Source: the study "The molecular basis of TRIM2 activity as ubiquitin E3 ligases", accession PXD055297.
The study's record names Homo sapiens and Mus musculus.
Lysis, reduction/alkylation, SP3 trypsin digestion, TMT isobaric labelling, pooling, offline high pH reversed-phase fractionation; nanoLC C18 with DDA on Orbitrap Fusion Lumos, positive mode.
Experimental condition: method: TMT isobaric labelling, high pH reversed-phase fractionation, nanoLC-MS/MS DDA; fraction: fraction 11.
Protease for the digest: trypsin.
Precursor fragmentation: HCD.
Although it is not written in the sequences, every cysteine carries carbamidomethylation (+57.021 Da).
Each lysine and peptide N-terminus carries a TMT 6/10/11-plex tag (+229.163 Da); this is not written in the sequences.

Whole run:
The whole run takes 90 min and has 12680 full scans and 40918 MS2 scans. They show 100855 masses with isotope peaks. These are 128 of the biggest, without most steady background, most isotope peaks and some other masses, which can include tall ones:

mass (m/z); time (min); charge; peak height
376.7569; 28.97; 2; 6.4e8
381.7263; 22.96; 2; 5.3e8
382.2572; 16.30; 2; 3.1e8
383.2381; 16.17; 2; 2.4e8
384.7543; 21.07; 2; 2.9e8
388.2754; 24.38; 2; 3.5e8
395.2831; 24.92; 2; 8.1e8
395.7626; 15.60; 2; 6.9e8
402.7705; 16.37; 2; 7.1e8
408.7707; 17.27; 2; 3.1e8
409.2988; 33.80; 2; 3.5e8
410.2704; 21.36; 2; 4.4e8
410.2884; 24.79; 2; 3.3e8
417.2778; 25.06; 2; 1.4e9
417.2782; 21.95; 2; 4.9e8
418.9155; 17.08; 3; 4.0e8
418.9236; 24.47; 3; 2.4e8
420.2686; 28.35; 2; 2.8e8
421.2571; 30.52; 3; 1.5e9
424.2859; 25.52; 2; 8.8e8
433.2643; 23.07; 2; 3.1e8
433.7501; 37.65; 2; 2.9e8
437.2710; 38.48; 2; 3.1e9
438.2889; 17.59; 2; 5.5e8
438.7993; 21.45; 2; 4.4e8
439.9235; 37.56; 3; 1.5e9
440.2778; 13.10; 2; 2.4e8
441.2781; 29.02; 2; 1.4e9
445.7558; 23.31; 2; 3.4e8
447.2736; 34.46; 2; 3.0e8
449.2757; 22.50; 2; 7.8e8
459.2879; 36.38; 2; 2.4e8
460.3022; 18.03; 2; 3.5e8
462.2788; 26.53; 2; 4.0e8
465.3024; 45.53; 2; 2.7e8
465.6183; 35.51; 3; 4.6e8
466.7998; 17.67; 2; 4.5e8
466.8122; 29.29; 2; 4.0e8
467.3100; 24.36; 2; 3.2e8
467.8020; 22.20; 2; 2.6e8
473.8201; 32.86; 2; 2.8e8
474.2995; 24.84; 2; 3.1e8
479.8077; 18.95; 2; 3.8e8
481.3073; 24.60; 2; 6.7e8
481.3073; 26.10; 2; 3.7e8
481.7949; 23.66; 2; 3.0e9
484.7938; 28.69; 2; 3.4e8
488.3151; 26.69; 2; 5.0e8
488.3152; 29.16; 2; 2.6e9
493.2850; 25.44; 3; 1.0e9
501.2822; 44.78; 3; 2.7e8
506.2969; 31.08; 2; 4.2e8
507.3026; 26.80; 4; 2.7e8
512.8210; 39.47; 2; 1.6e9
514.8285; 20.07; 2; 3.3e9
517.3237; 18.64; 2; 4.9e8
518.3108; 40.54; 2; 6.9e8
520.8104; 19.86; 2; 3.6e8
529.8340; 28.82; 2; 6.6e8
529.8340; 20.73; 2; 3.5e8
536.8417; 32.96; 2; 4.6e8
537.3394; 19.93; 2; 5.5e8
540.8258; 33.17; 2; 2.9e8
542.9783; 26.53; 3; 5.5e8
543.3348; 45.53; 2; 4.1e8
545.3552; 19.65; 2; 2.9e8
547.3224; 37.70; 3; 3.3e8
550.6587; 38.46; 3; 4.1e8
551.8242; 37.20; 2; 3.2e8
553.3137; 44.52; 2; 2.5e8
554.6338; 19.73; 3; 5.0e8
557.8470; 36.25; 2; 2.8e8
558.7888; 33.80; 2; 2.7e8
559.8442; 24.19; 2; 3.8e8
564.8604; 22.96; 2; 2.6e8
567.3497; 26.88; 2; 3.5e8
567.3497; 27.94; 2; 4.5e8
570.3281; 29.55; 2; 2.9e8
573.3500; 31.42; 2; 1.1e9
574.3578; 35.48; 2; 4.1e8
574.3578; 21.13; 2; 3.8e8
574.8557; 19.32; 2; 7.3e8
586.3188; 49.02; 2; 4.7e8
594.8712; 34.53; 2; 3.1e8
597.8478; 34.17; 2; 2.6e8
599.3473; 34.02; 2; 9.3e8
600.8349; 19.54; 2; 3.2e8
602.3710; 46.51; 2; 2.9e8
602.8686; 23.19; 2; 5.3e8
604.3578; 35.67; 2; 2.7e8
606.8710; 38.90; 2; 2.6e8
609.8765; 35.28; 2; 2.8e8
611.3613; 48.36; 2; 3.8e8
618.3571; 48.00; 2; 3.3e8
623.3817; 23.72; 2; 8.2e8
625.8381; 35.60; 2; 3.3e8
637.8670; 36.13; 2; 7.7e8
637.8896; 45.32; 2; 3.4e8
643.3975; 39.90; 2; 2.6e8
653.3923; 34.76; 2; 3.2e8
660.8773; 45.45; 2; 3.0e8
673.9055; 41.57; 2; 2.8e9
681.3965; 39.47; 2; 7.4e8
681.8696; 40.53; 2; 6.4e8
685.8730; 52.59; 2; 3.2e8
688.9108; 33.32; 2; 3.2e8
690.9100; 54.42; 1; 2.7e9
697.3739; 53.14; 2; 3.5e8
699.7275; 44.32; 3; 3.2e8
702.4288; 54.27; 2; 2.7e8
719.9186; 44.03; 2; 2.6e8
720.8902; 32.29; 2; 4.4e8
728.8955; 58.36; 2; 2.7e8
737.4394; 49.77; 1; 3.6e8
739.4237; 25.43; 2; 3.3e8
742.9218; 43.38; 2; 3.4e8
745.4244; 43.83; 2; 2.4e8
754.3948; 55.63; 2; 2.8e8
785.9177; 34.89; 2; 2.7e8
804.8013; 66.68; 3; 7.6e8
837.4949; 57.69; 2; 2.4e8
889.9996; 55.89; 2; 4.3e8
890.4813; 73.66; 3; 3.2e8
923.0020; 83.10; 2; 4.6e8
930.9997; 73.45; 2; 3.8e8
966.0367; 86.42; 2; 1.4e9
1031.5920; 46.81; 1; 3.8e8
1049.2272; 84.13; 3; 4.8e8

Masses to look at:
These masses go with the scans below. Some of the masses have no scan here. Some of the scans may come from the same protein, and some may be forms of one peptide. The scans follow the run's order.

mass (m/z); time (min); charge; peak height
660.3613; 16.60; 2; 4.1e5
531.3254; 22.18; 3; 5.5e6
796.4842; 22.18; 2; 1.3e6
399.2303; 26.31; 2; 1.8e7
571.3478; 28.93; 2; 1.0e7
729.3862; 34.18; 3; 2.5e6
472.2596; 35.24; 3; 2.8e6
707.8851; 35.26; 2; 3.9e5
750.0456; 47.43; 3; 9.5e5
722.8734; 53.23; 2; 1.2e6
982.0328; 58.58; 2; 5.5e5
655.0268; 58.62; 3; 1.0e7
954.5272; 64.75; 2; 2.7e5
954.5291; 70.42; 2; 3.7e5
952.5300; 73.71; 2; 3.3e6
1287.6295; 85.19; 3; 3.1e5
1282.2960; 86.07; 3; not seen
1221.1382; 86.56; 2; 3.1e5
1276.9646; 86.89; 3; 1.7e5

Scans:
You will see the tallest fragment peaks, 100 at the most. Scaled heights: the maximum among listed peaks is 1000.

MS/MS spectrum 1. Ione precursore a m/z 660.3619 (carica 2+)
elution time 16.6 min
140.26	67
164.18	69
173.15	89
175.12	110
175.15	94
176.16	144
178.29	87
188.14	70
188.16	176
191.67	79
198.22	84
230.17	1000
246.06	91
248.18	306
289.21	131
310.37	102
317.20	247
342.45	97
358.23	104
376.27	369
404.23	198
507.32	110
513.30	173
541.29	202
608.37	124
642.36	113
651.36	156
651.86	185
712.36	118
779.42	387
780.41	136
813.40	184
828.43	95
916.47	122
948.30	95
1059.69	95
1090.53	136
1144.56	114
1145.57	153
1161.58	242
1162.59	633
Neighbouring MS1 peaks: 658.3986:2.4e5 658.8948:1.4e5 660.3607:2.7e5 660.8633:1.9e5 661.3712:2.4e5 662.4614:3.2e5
Candidates, best first:
* SSHGNTMK: 99%
Annotation:
| m/z | ion |
|---|---|
| 230.17 | intact tag |
| 779.42 | y5 |
| 376.27 | y1 |
| 317.20 | b1 |
| 541.29 | b3 |
| 404.23 | b2 |
| 813.40 | b6 |
| 513.30 | a3 |
| 289.21 | a1 |
| 608.37 | y3 |
| 507.32 | y2 |

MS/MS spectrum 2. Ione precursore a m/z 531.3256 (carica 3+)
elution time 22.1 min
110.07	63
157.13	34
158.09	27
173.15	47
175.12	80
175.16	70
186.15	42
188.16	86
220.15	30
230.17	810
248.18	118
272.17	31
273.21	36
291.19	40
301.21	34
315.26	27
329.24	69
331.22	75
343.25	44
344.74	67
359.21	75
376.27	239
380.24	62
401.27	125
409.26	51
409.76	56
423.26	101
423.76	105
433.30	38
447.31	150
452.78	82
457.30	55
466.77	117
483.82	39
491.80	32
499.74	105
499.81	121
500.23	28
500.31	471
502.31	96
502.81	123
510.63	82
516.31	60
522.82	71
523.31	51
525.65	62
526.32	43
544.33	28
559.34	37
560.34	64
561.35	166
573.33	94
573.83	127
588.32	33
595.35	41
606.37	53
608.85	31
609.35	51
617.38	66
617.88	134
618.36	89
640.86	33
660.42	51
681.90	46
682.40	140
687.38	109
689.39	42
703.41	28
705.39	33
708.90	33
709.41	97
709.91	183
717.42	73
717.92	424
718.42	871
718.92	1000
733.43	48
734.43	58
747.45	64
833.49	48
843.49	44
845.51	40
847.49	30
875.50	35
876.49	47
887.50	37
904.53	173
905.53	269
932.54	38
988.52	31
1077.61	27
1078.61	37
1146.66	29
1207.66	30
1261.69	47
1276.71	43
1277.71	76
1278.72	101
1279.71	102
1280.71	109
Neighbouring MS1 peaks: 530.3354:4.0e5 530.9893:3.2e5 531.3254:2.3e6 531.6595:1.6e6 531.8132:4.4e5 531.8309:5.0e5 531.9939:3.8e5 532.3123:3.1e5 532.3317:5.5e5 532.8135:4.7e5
Candidates, best first:
* EKESVNAK: 90%
Annotation:
| m/z | ion |
|---|---|
| 230.17 | intact tag |
| 376.27 | y1 |
| 561.35 | y3 |
| 447.31 | y2 |
| 573.83 | b6²⁺ 13C |
| 466.77 | b4²⁺ |
| 423.76 | b3²⁺ 13C |
| 423.26 | b3²⁺ |
| 573.33 | b6²⁺ |
| 331.22 | a1 |
| 359.21 | b1 |
| 617.38 | y7²⁺ |
| 747.45 | y5 |
| 525.65 | prec-NH3³⁺ |
| 516.31 | b5²⁺ |
| 660.42 | y4 |
| 876.49 | y6 |
| 845.51 | b3 |
| 932.54 | b4 |
| 608.85 | b7²⁺ |
| 544.33 | y3-NH3 |

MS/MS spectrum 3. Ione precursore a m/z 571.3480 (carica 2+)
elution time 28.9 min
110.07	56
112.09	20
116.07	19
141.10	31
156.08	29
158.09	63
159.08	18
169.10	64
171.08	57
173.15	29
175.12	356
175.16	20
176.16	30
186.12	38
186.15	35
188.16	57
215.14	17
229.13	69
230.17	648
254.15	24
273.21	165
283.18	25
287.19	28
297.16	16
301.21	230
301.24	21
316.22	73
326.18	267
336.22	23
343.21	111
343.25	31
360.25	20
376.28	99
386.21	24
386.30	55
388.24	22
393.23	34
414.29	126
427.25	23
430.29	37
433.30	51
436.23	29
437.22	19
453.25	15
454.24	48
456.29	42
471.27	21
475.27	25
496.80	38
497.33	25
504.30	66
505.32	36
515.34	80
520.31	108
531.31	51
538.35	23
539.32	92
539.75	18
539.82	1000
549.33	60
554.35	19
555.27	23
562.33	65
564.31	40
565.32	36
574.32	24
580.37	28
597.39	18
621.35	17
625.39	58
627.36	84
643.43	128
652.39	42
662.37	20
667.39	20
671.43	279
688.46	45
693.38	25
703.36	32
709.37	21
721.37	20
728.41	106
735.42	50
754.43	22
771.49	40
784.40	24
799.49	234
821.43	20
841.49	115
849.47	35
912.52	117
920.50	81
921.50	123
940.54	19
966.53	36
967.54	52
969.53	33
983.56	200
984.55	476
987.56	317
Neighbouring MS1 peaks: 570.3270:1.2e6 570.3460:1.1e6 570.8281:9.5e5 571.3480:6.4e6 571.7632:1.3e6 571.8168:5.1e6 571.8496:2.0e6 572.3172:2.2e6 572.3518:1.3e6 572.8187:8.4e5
Candidates, best first:
* ALTGVQPAR: 99%
Annotation:
| m/z | ion |
|---|---|
| 230.17 | intact tag |
| 175.12 | y1 |
| 671.43 | b5 |
| 326.18 | y3-NH3 |
| 799.49 | b6 |
| 301.21 | b1 |
| 273.21 | a1 |
| 643.43 | a5 |
| 414.29 | b2 |
| 841.49 | y8 |
| 343.21 | y3 |
| 728.41 | y7 |
| 627.36 | y6 |
| 515.34 | b3 |
| 229.13 | y2-NH3 |
| 158.09 | y1-NH3 |
| 386.30 | a2 |
| 454.24 | y4-NH3 |
| 771.49 | a6 |
| 497.33 | b3-H2O |
| 471.27 | y4 |
| 112.09 | imm R-NH3 |
| 554.35 | b4-H2O |
| 297.16 | int QPA |

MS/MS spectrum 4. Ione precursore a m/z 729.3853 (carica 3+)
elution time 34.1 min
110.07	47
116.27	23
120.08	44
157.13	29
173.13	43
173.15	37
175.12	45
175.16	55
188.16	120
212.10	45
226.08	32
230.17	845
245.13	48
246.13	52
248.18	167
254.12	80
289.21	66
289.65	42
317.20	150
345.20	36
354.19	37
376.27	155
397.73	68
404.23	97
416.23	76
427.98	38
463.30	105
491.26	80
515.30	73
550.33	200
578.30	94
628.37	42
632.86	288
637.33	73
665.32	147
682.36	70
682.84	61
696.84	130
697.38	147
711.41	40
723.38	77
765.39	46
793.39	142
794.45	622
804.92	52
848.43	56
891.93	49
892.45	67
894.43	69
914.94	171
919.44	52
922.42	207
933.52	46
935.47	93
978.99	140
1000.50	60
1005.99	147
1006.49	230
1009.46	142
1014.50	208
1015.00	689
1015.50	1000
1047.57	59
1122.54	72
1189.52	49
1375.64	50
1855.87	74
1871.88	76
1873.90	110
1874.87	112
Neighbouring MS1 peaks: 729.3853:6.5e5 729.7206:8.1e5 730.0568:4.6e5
Candidates, best first:
* SSSSSQESLNRPFSSK: 99%
Annotation:
| m/z | ion |
|---|---|
| 230.17 | intact tag |
| 794.45 | y5 |
| 632.86 | y9²⁺ |
| 922.42 | b7 |
| 550.33 | y3 |
| 376.27 | y1 |
| 317.20 | b1 |
| 665.32 | b5 |
| 697.38 | y10²⁺ |
| 793.39 | b6 |
| 1009.46 | b8 |
| 696.84 | b11²⁺ |
| 463.30 | y2 |
| 404.23 | b2 |
| 578.30 | b4 |
| 935.47 | y15²⁺ |
| 491.26 | b3 |
| 723.38 | prec-H2O³⁺ |
| 637.33 | a5 |
| 1122.54 | b9 |
| 894.43 | a7 |
| 397.73 | y5²⁺ |
| 289.21 | a1 |
| 1047.57 | y7-NH3 |
| 848.43 | y13²⁺ |
| 804.92 | y12²⁺ |
| 1375.64 | b11-NH3 |
| 933.52 | y6-NH3 |
| 120.08 | imm F |

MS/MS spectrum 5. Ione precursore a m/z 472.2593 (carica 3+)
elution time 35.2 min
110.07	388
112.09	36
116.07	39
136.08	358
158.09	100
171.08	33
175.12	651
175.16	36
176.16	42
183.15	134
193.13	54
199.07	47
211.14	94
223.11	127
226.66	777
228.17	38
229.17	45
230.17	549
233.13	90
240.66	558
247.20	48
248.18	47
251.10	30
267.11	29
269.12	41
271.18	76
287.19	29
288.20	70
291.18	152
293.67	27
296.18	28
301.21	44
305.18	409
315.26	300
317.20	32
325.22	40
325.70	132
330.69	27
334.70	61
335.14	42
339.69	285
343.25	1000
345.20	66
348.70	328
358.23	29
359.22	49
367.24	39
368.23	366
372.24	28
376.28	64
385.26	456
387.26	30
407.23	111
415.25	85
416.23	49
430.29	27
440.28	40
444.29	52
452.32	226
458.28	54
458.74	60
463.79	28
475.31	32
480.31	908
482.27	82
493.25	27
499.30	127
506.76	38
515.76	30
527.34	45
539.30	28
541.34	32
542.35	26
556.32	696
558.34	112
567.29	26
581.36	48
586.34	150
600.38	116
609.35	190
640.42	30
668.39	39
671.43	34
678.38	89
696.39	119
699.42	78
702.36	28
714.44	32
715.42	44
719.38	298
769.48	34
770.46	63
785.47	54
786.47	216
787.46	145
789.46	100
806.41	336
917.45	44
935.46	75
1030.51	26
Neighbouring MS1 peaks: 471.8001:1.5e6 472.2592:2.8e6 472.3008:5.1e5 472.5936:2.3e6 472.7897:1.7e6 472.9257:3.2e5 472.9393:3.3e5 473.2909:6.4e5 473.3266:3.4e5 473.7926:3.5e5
Candidates, best first:
* LHESYGNPLR: 99%
Annotation:
| m/z | ion |
|---|---|
| 343.25 | b1 |
| 480.31 | b2 |
| 556.32 | y5 |
| 175.12 | y1 |
| 240.66 | b2²⁺ |
| 230.17 | intact tag |
| 385.26 | y3 |
| 305.18 | b3²⁺ |
| 110.07 | imm H |
| 368.23 | y3-NH3 |
| 136.08 | imm Y |
| 806.41 | y7 |
| 348.70 | b4²⁺ |
| 315.26 | a1 |
| 719.38 | y6 |
| 339.69 | b4-H2O²⁺ |
| 452.32 | a2 |
| 609.35 | b3 |
| 183.15 | int PL-CO |
| 223.11 | int SY-CO |
| 499.30 | y4 |
| 696.39 | b4 |
| 158.09 | y1-NH3 |
| 211.14 | int PL |
| 678.38 | b4-H2O |
| 482.27 | y4-NH3 |
| 271.18 | y2-NH3 |
| 935.46 | y8 |
| 288.20 | y2 |
| 458.74 | b6²⁺ |
| 193.13 | y3²⁺ |
| 581.36 | a3 |
| 917.45 | y8-H2O |
| 335.14 | int YGN |
| 269.12 | int GNP |
| 668.39 | a4 |
| 506.76 | b7-H2O²⁺ |
| 112.09 | imm R-NH3 |
| 251.10 | int SY |
| 515.76 | b7²⁺ |
| 267.11 | int HE |
| 296.18 | b3-H2O²⁺ |
| 539.30 | y5-NH3 |
| 702.36 | y6-NH3 |

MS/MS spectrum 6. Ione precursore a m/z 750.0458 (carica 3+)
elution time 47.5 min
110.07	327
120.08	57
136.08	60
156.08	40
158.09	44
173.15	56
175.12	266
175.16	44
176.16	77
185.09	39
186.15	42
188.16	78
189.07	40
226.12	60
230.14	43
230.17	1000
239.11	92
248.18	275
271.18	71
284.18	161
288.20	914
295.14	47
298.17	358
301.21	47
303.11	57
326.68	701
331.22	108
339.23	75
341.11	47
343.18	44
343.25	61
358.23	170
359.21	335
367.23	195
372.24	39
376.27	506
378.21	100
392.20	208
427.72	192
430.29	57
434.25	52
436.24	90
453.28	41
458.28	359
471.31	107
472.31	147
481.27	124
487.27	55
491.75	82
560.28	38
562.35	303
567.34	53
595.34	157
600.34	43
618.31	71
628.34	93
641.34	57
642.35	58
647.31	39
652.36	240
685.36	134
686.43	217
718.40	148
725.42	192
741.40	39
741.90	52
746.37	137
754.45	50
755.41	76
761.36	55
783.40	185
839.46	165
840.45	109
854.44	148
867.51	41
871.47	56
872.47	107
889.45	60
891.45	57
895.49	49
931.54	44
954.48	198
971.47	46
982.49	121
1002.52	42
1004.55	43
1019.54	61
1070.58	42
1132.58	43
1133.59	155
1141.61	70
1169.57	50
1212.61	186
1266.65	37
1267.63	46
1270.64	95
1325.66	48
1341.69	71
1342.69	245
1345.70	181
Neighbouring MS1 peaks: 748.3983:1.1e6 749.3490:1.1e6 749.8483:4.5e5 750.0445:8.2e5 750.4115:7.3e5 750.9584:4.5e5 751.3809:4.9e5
Candidates, best first:
* EVHGMAQPSQN[Deamidated]NYWK: 80%
* EVHGMAQPSQNN[Deamidated]YWK: 20%
The peaks do not settle the modification site.
Annotation under the best match:
| m/z | ion |
|---|---|
| 230.17 | intact tag |
| 326.68 | b4²⁺ |
| 376.27 | y1 |
| 458.28 | b2 |
| 298.17 | b3²⁺ |
| 359.21 | b1 |
| 110.07 | imm H |
| 562.35 | y2 |
| 652.36 | b4 |
| 392.20 | b5²⁺ |
| 954.48 | y5 |
| 427.72 | b6²⁺ |
| 725.42 | y3 |
| 783.40 | b5 |
| 839.46 | y4 |
| 595.34 | b3 |
| 854.44 | b6 |
| 982.49 | b7 |
| 331.22 | a1 |
| 491.75 | b7²⁺ |
| 755.41 | a5 |
| 136.08 | imm Y |
| 430.29 | a2 |
| 567.34 | a3 |
| 1169.57 | y7 |

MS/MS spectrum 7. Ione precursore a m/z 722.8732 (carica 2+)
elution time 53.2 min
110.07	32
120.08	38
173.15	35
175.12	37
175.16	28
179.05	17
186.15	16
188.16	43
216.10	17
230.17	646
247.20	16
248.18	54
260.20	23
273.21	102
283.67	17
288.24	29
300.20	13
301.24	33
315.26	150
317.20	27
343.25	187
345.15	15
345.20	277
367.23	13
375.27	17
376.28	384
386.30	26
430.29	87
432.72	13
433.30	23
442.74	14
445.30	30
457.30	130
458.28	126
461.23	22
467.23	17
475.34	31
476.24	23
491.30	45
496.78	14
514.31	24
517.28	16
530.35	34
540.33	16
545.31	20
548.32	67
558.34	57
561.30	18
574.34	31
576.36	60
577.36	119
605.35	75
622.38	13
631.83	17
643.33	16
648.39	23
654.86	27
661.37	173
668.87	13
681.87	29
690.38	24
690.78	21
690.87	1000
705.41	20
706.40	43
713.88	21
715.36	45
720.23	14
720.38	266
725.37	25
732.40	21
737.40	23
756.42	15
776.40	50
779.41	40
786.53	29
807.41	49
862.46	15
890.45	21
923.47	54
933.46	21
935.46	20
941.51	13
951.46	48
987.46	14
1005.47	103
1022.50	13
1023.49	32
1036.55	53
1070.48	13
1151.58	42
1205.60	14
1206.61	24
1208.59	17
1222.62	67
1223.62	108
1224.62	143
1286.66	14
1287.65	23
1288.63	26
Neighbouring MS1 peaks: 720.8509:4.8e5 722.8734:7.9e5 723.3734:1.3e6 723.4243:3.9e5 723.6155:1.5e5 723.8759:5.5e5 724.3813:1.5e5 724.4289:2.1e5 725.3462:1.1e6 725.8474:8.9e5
Candidates, best first:
* DLFDSM[Oxidation]DK: 99%
Annotation:
| m/z | ion |
|---|---|
| 690.87 | prec-CH4SO²⁺ |
| 230.17 | intact tag |
| 376.28 | y1 |
| 345.20 | b1 |
| 720.38 | b4 |
| 661.37 | y4-CH4SO |
| 458.28 | b2 |
| 577.36 | a3 |
| 1005.47 | b7-CH4SO |
| 430.29 | a2 |
| 605.35 | b3 |
| 923.47 | y6-CH4SO |
| 1036.55 | y7-CH4SO |
| 776.40 | y5-CH4SO |
| 807.41 | b5 |
| 491.30 | y2 |
| 779.41 | a5 |
| 120.08 | imm F |
| 574.34 | y3-CH4SO |
| 317.20 | a1 |
| 725.37 | y4 |
| 713.88 | prec-H2O²⁺ |
| 890.45 | b6-CH4SO |
| 987.46 | y6 |

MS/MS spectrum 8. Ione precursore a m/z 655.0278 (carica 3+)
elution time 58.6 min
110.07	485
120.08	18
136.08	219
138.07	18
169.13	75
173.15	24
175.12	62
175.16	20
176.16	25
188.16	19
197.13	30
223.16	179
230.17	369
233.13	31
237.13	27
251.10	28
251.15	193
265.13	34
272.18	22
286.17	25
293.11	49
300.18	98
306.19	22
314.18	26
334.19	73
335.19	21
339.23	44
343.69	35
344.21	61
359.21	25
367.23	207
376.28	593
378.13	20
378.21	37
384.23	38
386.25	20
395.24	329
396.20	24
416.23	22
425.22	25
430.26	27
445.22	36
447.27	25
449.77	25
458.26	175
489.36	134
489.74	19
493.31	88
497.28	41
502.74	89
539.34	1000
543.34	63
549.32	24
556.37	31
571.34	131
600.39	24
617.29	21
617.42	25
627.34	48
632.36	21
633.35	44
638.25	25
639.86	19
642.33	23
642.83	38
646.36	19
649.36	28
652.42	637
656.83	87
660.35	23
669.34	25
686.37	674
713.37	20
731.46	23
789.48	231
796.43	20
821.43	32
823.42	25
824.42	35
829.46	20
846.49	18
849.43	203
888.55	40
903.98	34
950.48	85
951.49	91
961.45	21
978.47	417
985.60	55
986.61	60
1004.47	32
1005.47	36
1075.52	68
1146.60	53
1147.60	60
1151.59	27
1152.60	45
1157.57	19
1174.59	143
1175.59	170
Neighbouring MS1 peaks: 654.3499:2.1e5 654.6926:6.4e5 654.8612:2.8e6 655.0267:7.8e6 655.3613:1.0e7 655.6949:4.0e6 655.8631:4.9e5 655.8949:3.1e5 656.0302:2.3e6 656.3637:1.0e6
Candidates, best first:
* NNIDYEPVHLYK: 99%
Annotation:
| m/z | ion |
|---|---|
| 539.34 | y2 |
| 686.37 | b4 |
| 652.42 | y3 |
| 376.28 | y1 |
| 110.07 | imm H |
| 978.47 | b6 |
| 230.17 | intact tag |
| 395.24 | y4²⁺ |
| 789.48 | y4 |
| 136.08 | imm Y |
| 849.43 | b5 |
| 251.15 | int HL |
| 223.16 | int HL-CO |
| 458.26 | b2 |
| 1175.59 | b8 13C |
| 1174.59 | b8 |
| 571.34 | b3 |
| 493.31 | y6²⁺ |
| 950.48 | a6 |
| 169.13 | int PV-CO |
| 334.19 | int PVH |
| 1075.52 | b7 |
| 543.34 | a3 |
| 344.21 | b1 |
| 986.61 | y6 13C |
| 1147.60 | a8 13C |
| 985.60 | y6 |
| 1146.60 | a8 |
| 293.11 | int YE |
| 888.55 | y5 |
| 821.43 | a5 |
| 197.13 | int PV |
| 237.13 | int VH |
| 430.26 | a2 |
| 447.27 | int PVHL |
| 669.34 | b4-NH3 |
| 961.45 | b6-NH3 |
| 1157.57 | b8-NH3 |

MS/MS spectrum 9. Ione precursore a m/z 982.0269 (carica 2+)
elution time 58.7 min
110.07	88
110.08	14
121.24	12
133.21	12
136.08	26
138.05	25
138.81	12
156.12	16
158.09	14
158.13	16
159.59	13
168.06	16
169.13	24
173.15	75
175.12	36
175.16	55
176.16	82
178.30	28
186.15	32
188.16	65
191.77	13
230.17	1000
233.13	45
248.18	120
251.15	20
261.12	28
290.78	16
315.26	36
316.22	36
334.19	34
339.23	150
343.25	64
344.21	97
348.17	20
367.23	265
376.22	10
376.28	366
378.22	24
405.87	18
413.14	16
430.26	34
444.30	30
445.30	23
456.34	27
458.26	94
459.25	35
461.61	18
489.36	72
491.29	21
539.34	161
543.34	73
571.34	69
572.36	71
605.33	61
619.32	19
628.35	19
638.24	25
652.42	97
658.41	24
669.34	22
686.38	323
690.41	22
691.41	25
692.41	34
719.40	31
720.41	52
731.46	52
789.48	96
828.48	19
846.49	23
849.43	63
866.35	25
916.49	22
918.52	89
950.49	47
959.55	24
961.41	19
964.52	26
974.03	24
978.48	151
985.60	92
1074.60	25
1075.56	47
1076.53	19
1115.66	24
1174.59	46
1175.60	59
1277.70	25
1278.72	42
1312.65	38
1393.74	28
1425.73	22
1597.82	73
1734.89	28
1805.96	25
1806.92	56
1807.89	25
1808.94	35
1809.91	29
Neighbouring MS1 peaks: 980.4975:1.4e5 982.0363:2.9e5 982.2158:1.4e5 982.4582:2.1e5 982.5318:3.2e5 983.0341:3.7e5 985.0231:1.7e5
Same neutral mass as scan 8, at another charge and at about the same time. The peaks in common include that scan's b5, b6, b8, y1, y2, y3, y4 and y6.
Candidates, best first:
* NNIDYEPVHLYK: 90%
Annotation:
| m/z | ion |
|---|---|
| 230.17 | intact tag |
| 376.28 | y1 |
| 539.34 | y2 |
| 978.48 | b6 |
| 652.42 | y3 |
| 344.21 | b1 |
| 789.48 | y4 |
| 458.26 | b2 |
| 985.60 | y6 |
| 110.07 | imm H |
| 543.34 | a3 |
| 571.34 | b3 |
| 849.43 | b5 |
| 1175.60 | b8 13C |
| 950.49 | a6 |
| 1174.59 | b8 |
| 316.22 | a1 |
| 334.19 | int PVH |
| 430.26 | a2 |
| 136.08 | imm Y |
| 1277.70 | y8 |
| 669.34 | b4-NH3 |

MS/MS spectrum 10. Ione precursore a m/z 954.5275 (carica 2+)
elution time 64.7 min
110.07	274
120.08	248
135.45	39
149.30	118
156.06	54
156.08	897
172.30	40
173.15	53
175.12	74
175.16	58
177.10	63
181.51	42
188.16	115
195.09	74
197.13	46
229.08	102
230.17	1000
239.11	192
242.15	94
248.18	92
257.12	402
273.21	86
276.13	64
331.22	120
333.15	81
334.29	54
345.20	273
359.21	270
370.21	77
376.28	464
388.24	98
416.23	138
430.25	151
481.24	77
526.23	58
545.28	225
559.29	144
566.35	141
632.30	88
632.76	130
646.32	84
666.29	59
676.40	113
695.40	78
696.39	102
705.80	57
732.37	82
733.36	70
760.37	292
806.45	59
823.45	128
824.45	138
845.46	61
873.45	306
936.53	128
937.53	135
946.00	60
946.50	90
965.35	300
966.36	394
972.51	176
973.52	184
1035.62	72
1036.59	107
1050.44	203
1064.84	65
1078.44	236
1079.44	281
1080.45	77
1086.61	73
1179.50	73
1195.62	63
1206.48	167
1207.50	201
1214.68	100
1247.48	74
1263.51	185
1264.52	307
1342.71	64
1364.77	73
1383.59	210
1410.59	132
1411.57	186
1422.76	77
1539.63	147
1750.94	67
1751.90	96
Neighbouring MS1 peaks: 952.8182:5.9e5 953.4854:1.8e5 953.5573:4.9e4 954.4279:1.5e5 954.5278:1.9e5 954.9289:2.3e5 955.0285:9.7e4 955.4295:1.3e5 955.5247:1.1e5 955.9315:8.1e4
Candidates, best first:
* DAESQLVLQEW[Trp->Kynurenin]K: 90%
Annotation:
| m/z | ion |
|---|---|
| 230.17 | intact tag |
| 376.28 | y1 |
| 873.45 | b6 |
| 760.37 | b5 |
| 345.20 | b1 |
| 545.28 | b3 |
| 973.52 | b7 13C |
| 972.51 | b7 |
| 566.35 | y2 |
| 416.23 | b2 |
| 937.53 | y5 13C |
| 936.53 | y5 |
| 823.45 | y4 |
| 388.24 | a2 |
| 946.50 | prec-NH3²⁺ 13C |
| 632.30 | b4 |
| 732.37 | a5 |
| 695.40 | y3 |
| 1035.62 | y6 |
| 1342.71 | b10 |
| 845.46 | a6 |
| 946.00 | prec-NH3²⁺ |

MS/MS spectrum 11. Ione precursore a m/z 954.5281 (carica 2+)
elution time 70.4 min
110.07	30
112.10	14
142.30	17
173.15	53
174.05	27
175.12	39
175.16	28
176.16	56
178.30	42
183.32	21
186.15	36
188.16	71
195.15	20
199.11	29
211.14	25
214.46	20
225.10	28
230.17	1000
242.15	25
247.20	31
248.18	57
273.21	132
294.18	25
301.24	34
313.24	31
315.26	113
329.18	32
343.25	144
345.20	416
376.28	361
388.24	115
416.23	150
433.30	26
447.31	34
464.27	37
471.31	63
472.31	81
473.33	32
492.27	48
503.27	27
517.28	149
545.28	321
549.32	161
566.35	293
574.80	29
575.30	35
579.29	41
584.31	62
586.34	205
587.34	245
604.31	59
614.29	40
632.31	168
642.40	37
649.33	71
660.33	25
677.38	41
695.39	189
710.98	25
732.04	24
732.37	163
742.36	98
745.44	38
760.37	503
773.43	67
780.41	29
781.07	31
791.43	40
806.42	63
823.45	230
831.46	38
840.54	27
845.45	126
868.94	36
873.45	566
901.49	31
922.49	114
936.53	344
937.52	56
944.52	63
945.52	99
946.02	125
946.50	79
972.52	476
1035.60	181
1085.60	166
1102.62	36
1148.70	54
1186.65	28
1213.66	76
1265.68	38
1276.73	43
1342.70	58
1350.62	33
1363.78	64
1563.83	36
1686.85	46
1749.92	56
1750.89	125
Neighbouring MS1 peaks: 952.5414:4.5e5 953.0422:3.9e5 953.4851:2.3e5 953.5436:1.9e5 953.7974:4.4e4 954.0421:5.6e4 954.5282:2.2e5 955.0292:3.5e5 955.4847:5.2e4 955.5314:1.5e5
The same precursor as scan 10, but 6 min later. Recurring here: that scan's b7, b10, y1, y2, y3, y4, y5 and y6.
Candidates, best first:
* DAESQLVLQEW[Trp->Kynurenin]K: 90%
Annotation:
| m/z | ion |
|---|---|
| 230.17 | intact tag |
| 873.45 | b6 |
| 760.37 | b5 |
| 972.52 | b7 |
| 345.20 | b1 |
| 376.28 | y1 |
| 936.53 | y5 |
| 545.28 | b3 |
| 566.35 | y2 |
| 823.45 | y4 |
| 695.39 | y3 |
| 1035.60 | y6 |
| 632.31 | b4 |
| 1085.60 | b8 |
| 732.37 | a5 |
| 549.32 | y2-NH3 |
| 416.23 | b2 |
| 517.28 | a3 |
| 845.45 | a6 |
| 946.02 | prec-NH3²⁺ |
| 388.24 | a2 |
| 945.52 | prec-H2O²⁺ |
| 742.36 | b5-H2O |
| 1213.66 | b9 |
| 773.43 | y11-H2O²⁺ |
| 1363.78 | y9 |
| 806.42 | y4-NH3 |
| 944.52 | a7 |
| 604.31 | a4 |
| 1342.70 | b10 |
| 677.38 | y3-H2O |
| 329.18 | int SQL |
| 242.15 | int QL |

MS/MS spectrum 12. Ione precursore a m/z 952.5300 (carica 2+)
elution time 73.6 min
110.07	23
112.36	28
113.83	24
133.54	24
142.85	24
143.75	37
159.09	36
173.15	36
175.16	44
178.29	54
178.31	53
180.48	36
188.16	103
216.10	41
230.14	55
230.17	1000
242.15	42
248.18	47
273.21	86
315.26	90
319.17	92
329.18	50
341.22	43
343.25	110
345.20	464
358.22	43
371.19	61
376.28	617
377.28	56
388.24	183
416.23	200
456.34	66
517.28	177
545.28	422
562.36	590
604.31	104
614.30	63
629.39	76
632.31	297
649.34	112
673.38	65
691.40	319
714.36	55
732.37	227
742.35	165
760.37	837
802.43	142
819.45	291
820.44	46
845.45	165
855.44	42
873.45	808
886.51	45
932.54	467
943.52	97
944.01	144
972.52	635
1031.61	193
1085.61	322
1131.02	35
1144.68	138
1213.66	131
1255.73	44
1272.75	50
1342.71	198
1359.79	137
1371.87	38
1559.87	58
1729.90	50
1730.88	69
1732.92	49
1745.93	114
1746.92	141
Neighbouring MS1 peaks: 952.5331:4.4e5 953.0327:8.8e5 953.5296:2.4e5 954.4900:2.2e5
Relative to scan 10, the neutral mass is about 4.00 Da lighter. Recurring here: that scan's b2, b3, b4, b5, b6, b7, b10 and y1. Moved by the same mass: scan 10's y2 to 562.36, y3 to 691.40, y4 to 819.45, y5 to 932.54, y6 to 1031.61.
Candidates, best first:
* DAESQLVLQEWK: 99%
Annotation:
| m/z | ion |
|---|---|
| 230.17 | intact tag |
| 760.37 | b5 |
| 873.45 | b6 |
| 972.52 | b7 |
| 376.28 | y1 |
| 562.36 | y2 |
| 932.54 | y5 |
| 345.20 | b1 |
| 545.28 | b3 |
| 1085.61 | b8 |
| 691.40 | y3 |
| 632.31 | b4 |
| 819.45 | y4 |
| 732.37 | a5 |
| 416.23 | b2 |
| 1342.71 | b10 |
| 1031.61 | y6 |
| 388.24 | a2 |
| 517.28 | a3 |
| 742.35 | b5-H2O |
| 845.45 | a6 |
| 944.01 | prec-NH3²⁺ |
| 802.43 | y4-NH3 |
| 1359.79 | y9 |
| 1213.66 | b9 |
| 604.31 | a4 |
| 943.52 | prec-H2O²⁺ |
| 673.38 | y3-H2O |
| 614.30 | b4-H2O |
| 371.19 | int LQE |
| 1559.87 | y11 |
| 329.18 | int SQL |
| 1272.75 | y8 |
| 1255.73 | y8-NH3 |
| 341.22 | int QLV |
| 242.15 | int QL |
| 855.44 | b6-H2O |
| 216.10 | int SQ |
| 159.09 | imm W |

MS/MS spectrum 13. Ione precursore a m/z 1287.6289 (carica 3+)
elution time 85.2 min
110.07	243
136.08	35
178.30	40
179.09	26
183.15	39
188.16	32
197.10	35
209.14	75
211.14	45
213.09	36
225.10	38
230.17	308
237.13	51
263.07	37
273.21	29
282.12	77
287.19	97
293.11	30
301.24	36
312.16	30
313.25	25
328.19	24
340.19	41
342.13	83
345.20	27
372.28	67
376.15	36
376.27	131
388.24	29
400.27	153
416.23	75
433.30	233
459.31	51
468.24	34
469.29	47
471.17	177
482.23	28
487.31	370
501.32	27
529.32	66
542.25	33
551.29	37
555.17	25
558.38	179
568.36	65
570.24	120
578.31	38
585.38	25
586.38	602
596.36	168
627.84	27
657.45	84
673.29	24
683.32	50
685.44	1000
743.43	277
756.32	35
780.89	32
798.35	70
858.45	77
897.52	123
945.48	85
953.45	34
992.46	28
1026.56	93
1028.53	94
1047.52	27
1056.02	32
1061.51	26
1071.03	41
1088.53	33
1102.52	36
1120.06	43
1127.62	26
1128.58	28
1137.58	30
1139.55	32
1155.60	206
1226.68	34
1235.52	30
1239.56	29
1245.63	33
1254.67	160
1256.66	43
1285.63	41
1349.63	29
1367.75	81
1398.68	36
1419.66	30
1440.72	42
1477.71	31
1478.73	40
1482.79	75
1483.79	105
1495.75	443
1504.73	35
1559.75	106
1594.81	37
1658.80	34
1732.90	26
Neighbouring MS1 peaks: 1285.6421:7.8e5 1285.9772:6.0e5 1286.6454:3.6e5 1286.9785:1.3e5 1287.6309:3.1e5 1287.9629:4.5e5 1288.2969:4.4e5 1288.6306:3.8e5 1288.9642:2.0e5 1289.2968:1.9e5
Candidates, best first:
* GLSVVPDEEVIDM[Oxidation]YEGSHVPLEQM[Oxidation]SDFYGK: 99%
Annotation:
| m/z | ion |
|---|---|
| 685.44 | b5 |
| 586.38 | b4 |
| 1495.75 | y11-CH4SO |
| 487.31 | b3 |
| 230.17 | intact tag |
| 743.43 | y4 |
| 110.07 | imm H |
| 433.30 | y2 |
| 1155.60 | b9 |
| 558.38 | a4 |
| 471.17 | int PDEE |
| 596.36 | y3 |
| 1254.67 | b10 |
| 400.27 | b2 |
| 376.27 | y1 |
| 897.52 | b7 |
| 570.24 | int PDEEV |
| 1559.75 | y11 |
| 1483.79 | b12 13C |
| 287.19 | b1 |
| 1028.53 | y7-CH4SO |
| 1026.56 | b8 |
| 945.48 | y6 |
| 657.45 | a5 |
| 342.13 | int PDE |
| 1367.75 | b11 |
| 858.45 | y5 |
| 282.12 | int GSH |
| 209.14 | int HV-CO |
| 1482.79 | b12 |
| 372.28 | a2 |
| 568.36 | b4-H2O |
| 459.31 | a3 |
| 237.13 | int HV |
| 683.32 | int PDEEVI |
| 469.29 | b3-H2O |
| 211.14 | int PL |
| 340.19 | int PLE |
| 1285.63 | y9-CH4SO |
| 183.15 | int PL-CO |
| 225.10 | int SH |
| 263.07 | int DM[Oxidation] |
| 376.15 | int IDM[Oxidation] |
| 213.09 | int PD |
| 136.08 | imm Y |
| 197.10 | int SH-CO |
| 468.24 | int PLEQ |
| 1226.68 | a10 |
| 312.16 | int VPD |
| 293.11 | int YE |
| 555.17 | int DM[Oxidation]YE |
| 328.19 | int VID |

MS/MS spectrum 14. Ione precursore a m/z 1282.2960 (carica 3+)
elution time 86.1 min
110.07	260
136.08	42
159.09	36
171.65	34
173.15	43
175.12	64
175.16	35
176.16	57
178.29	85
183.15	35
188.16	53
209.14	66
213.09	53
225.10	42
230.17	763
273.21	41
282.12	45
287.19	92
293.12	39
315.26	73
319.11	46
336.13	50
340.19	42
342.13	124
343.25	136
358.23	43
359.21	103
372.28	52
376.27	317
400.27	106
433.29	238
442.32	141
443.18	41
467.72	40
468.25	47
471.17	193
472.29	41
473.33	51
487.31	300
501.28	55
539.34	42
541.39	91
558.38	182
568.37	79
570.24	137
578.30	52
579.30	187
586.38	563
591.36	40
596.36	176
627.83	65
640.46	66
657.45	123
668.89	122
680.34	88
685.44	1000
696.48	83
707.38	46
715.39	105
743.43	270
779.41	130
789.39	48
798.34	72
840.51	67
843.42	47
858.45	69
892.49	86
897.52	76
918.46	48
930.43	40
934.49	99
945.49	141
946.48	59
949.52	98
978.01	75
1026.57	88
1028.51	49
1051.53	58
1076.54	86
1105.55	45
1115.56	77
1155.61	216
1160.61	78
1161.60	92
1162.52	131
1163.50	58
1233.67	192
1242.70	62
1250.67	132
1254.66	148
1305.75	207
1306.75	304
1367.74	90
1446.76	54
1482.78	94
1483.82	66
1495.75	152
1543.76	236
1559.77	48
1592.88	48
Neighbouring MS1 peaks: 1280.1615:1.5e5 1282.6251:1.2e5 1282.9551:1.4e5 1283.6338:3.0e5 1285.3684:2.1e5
Against scan 13, this peptide measures about 16.00 Da lighter. Recurring here: that scan's b11, b12, y1, y2, y3, y4, y5 and y6. Moved by the same mass: scan 13's y11 to 1543.76.
Candidates, best first:
* GLSVVPDEEVIDM[Oxidation]YEGSHVPLEQMSDFYGK: 90%
* GLSVVPDEEVIDMYEGSHVPLEQM[Oxidation]SDFYGK: 5%
The peaks do not settle the modification site.
Annotation under the best match:
| m/z | ion |
|---|---|
| 685.44 | b5 |
| 230.17 | intact tag |
| 586.38 | b4 |
| 376.27 | y1 |
| 487.31 | b3 |
| 743.43 | y4 |
| 110.07 | imm H |
| 433.29 | y2 |
| 1543.76 | y11 |
| 1155.61 | b9 |
| 471.17 | int PDEE |
| 558.38 | a4 |
| 596.36 | y3 |
| 1254.66 | b10 |
| 945.49 | y6 |
| 570.24 | int PDEEV |
| 342.13 | int PDE |
| 657.45 | a5 |
| 400.27 | b2 |
| 1482.78 | b12 |
| 287.19 | b1 |
| 1367.74 | b11 |
| 1026.57 | b8 |
| 1076.54 | y7 |
| 568.37 | b4-H2O |
| 897.52 | b7 |
| 858.45 | y5 |
| 213.09 | int PD |
| 372.28 | a2 |
| 282.12 | int GSH |
| 340.19 | int PLE |
| 225.10 | int SH |
| 136.08 | imm Y |

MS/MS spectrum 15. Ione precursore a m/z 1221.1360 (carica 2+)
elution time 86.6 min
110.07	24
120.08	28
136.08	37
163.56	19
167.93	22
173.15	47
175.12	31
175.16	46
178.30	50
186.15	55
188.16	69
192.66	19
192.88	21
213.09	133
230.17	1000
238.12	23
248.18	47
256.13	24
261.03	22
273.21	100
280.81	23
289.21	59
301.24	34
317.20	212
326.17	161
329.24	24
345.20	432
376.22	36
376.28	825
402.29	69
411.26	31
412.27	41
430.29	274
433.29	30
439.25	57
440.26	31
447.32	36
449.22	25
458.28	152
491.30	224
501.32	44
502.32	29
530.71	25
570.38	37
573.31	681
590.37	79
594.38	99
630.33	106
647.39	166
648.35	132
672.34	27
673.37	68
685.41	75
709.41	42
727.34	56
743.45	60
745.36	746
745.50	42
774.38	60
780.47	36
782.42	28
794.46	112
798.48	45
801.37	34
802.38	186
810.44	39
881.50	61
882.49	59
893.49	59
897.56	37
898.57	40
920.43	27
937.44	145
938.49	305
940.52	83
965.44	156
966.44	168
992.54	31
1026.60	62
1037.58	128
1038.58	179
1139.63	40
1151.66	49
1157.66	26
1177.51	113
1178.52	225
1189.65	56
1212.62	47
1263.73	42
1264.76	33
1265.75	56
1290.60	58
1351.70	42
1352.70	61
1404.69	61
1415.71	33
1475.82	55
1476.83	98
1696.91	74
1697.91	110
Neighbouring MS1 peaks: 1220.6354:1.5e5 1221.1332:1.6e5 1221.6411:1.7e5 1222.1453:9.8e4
Candidates, best first:
* DLDGN[Deamidated]GYPDLIVGSFGVDK via the M+1 peak: 90%
Annotation:
| m/z | ion |
|---|---|
| 230.17 | intact tag |
| 376.28 | y1 |
| 745.36 | b5 |
| 573.31 | b3 |
| 345.20 | b1 |
| 430.29 | a2 |
| 1178.52 | b9 13C |
| 491.30 | y2 |
| 317.20 | a1 |
| 802.38 | b6 |
| 1038.58 | y8 13C |
| 966.44 | b7 13C |
| 647.39 | y4 |
| 326.17 | int PDL |
| 965.44 | b7 |
| 458.28 | b2 |
| 937.44 | a7 |
| 213.09 | int PD |
| 1037.58 | y8 |
| 1177.51 | b9 |
| 794.46 | y5 |
| 630.33 | b4 |
| 1476.83 | y12 13C |
| 590.37 | y3 |
| 881.50 | y6 |
| 774.38 | a6 |
| 1290.60 | b10 |
| 439.25 | int PDLI |
| 727.34 | b5-H2O |
| 1475.82 | y12 |
| 136.08 | imm Y |
| 120.08 | imm F |

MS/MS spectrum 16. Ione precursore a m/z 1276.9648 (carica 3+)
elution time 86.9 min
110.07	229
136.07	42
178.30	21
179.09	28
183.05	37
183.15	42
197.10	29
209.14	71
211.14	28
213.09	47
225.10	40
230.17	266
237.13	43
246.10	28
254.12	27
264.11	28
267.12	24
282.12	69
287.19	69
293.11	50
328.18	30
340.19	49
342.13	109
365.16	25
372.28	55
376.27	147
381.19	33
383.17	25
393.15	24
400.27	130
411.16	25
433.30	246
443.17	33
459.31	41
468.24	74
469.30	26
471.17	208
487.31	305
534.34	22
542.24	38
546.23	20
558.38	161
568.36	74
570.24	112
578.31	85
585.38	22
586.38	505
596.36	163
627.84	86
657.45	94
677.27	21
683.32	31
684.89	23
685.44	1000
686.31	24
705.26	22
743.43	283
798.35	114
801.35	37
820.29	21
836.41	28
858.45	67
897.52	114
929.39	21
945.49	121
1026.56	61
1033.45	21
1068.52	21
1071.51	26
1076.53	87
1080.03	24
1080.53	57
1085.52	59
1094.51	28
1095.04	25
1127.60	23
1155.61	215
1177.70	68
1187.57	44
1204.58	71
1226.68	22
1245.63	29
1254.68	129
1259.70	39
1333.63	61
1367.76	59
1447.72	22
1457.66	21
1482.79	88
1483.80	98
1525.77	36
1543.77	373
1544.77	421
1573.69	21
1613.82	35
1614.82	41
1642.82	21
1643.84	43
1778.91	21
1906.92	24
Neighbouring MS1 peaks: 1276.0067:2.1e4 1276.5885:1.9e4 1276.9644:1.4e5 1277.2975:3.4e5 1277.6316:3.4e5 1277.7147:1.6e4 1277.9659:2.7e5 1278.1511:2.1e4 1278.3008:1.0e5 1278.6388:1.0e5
Compared with scan 14, this peptide measures about 15.99 Da lighter. Recurring here: scan 14's y1, y2, y3, y4, y5, y6, y7 and y11.
Candidates, best first:
* GLSVVPDEEVIDMYEGSHVPLEQMSDFYGK: 99%
Annotation:
| m/z | ion |
|---|---|
| 685.44 | b5 |
| 586.38 | b4 |
| 1544.77 | y11 13C |
| 1543.77 | y11 |
| 487.31 | b3 |
| 743.43 | y4 |
| 230.17 | intact tag |
| 433.30 | y2 |
| 110.07 | imm H |
| 1155.61 | b9 |
| 471.17 | int PDEE |
| 596.36 | y3 |
| 558.38 | a4 |
| 376.27 | y1 |
| 400.27 | b2 |
| 1254.68 | b10 |
| 945.49 | y6 |
| 897.52 | b7 |
| 570.24 | int PDEEV |
| 342.13 | int PDE |
| 1483.80 | b12 13C |
| 657.45 | a5 |
| 1482.79 | b12 |
| 1076.53 | y7 |
| 568.36 | b4-H2O |
| 468.24 | int PLEQ |
| 1204.58 | y8 |
| 209.14 | int HV-CO |
| 282.12 | int GSH |
| 287.19 | b1 |
| 858.45 | y5 |
| 1026.56 | b8 |
| 1333.63 | y9 |
| 1367.76 | b11 |
| 372.28 | a2 |
| 293.11 | int YE |
| 340.19 | int PLE |
| 213.09 | int PD |
| 237.13 | int HV |
| 183.15 | int PL-CO |
| 136.07 | imm Y |
| 459.31 | a3 |
| 1614.82 | b13 13C |
| 225.10 | int SH |
| 1613.82 | b13 |
| 381.19 | int GSHV |
| 683.32 | int PDEEVI |
| 328.18 | int VID |
| 197.10 | int SH-CO |
| 211.14 | int PL |
| 264.11 | int GSH-H2O |
| 469.30 | b3-H2O |
| 411.16 | int EGSH |
| 686.31 | int PLEQMS |
| 1906.92 | y15-NH3 |
| 1226.68 | a10 |
| 1642.82 | y12 |
| 1457.66 | y23-H2O²⁺ |

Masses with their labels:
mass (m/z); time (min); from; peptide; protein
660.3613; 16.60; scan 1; SSHGNTMK; Nt5dc3
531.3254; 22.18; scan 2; EKESVNAK; Usp14
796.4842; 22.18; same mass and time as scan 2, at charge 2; EKESVNAK; Usp14
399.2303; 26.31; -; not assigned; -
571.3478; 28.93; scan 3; ALTGVQPAR; Usp14
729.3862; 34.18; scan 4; SSSSSQESLNRPFSSK; Clasp2
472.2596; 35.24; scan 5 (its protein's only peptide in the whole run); LHESYGNPLR; Yeats4 (rests on one peptide)
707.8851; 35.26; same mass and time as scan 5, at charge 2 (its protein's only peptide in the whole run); LHESYGNPLR; Yeats4 (rests on one peptide)
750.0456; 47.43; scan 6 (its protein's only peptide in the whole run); EVHGMAQPSQN[Deamidated]NYWK (site uncertain); Sdf2 (rests on one peptide)
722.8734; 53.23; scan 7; DLFDSM[Oxidation]DK; Usp14
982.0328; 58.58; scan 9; NNIDYEPVHLYK; Nt5dc3
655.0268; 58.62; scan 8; NNIDYEPVHLYK; Nt5dc3
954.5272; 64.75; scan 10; DAESQLVLQEW[Trp->Kynurenin]K; Nt5dc3
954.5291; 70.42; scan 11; DAESQLVLQEW[Trp->Kynurenin]K; Nt5dc3
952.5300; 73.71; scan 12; DAESQLVLQEWK; Nt5dc3
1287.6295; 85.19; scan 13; GLSVVPDEEVIDM[Oxidation]YEGSHVPLEQM[Oxidation]SDFYGK; Nt5dc3
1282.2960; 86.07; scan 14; GLSVVPDEEVIDM[Oxidation]YEGSHVPLEQMSDFYGK (site uncertain); Nt5dc3
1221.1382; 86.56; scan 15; DLDGN[Deamidated]GYPDLIVGSFGVDK via the M+1 peak; Itga5
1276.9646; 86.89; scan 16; GLSVVPDEEVIDMYEGSHVPLEQMSDFYGK; Nt5dc3

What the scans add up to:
- Scans 1, 8, 9, 10, 11, 12, 13, 14 and 16: 4 peptides of 5'-nucleotidase domain-containing protein 3 (Nt5dc3, Q3UHB1). These scans cover residues 174-211, 235-246 and 445-456 of its 546 residues.
- Scans 2, 3 and 7: 3 peptides of Ubiquitin carboxyl-terminal hydrolase 14 (Usp14, Q9JMA1). These scans cover residues 35-43, 158-165 and 335-342 of its 493 residues.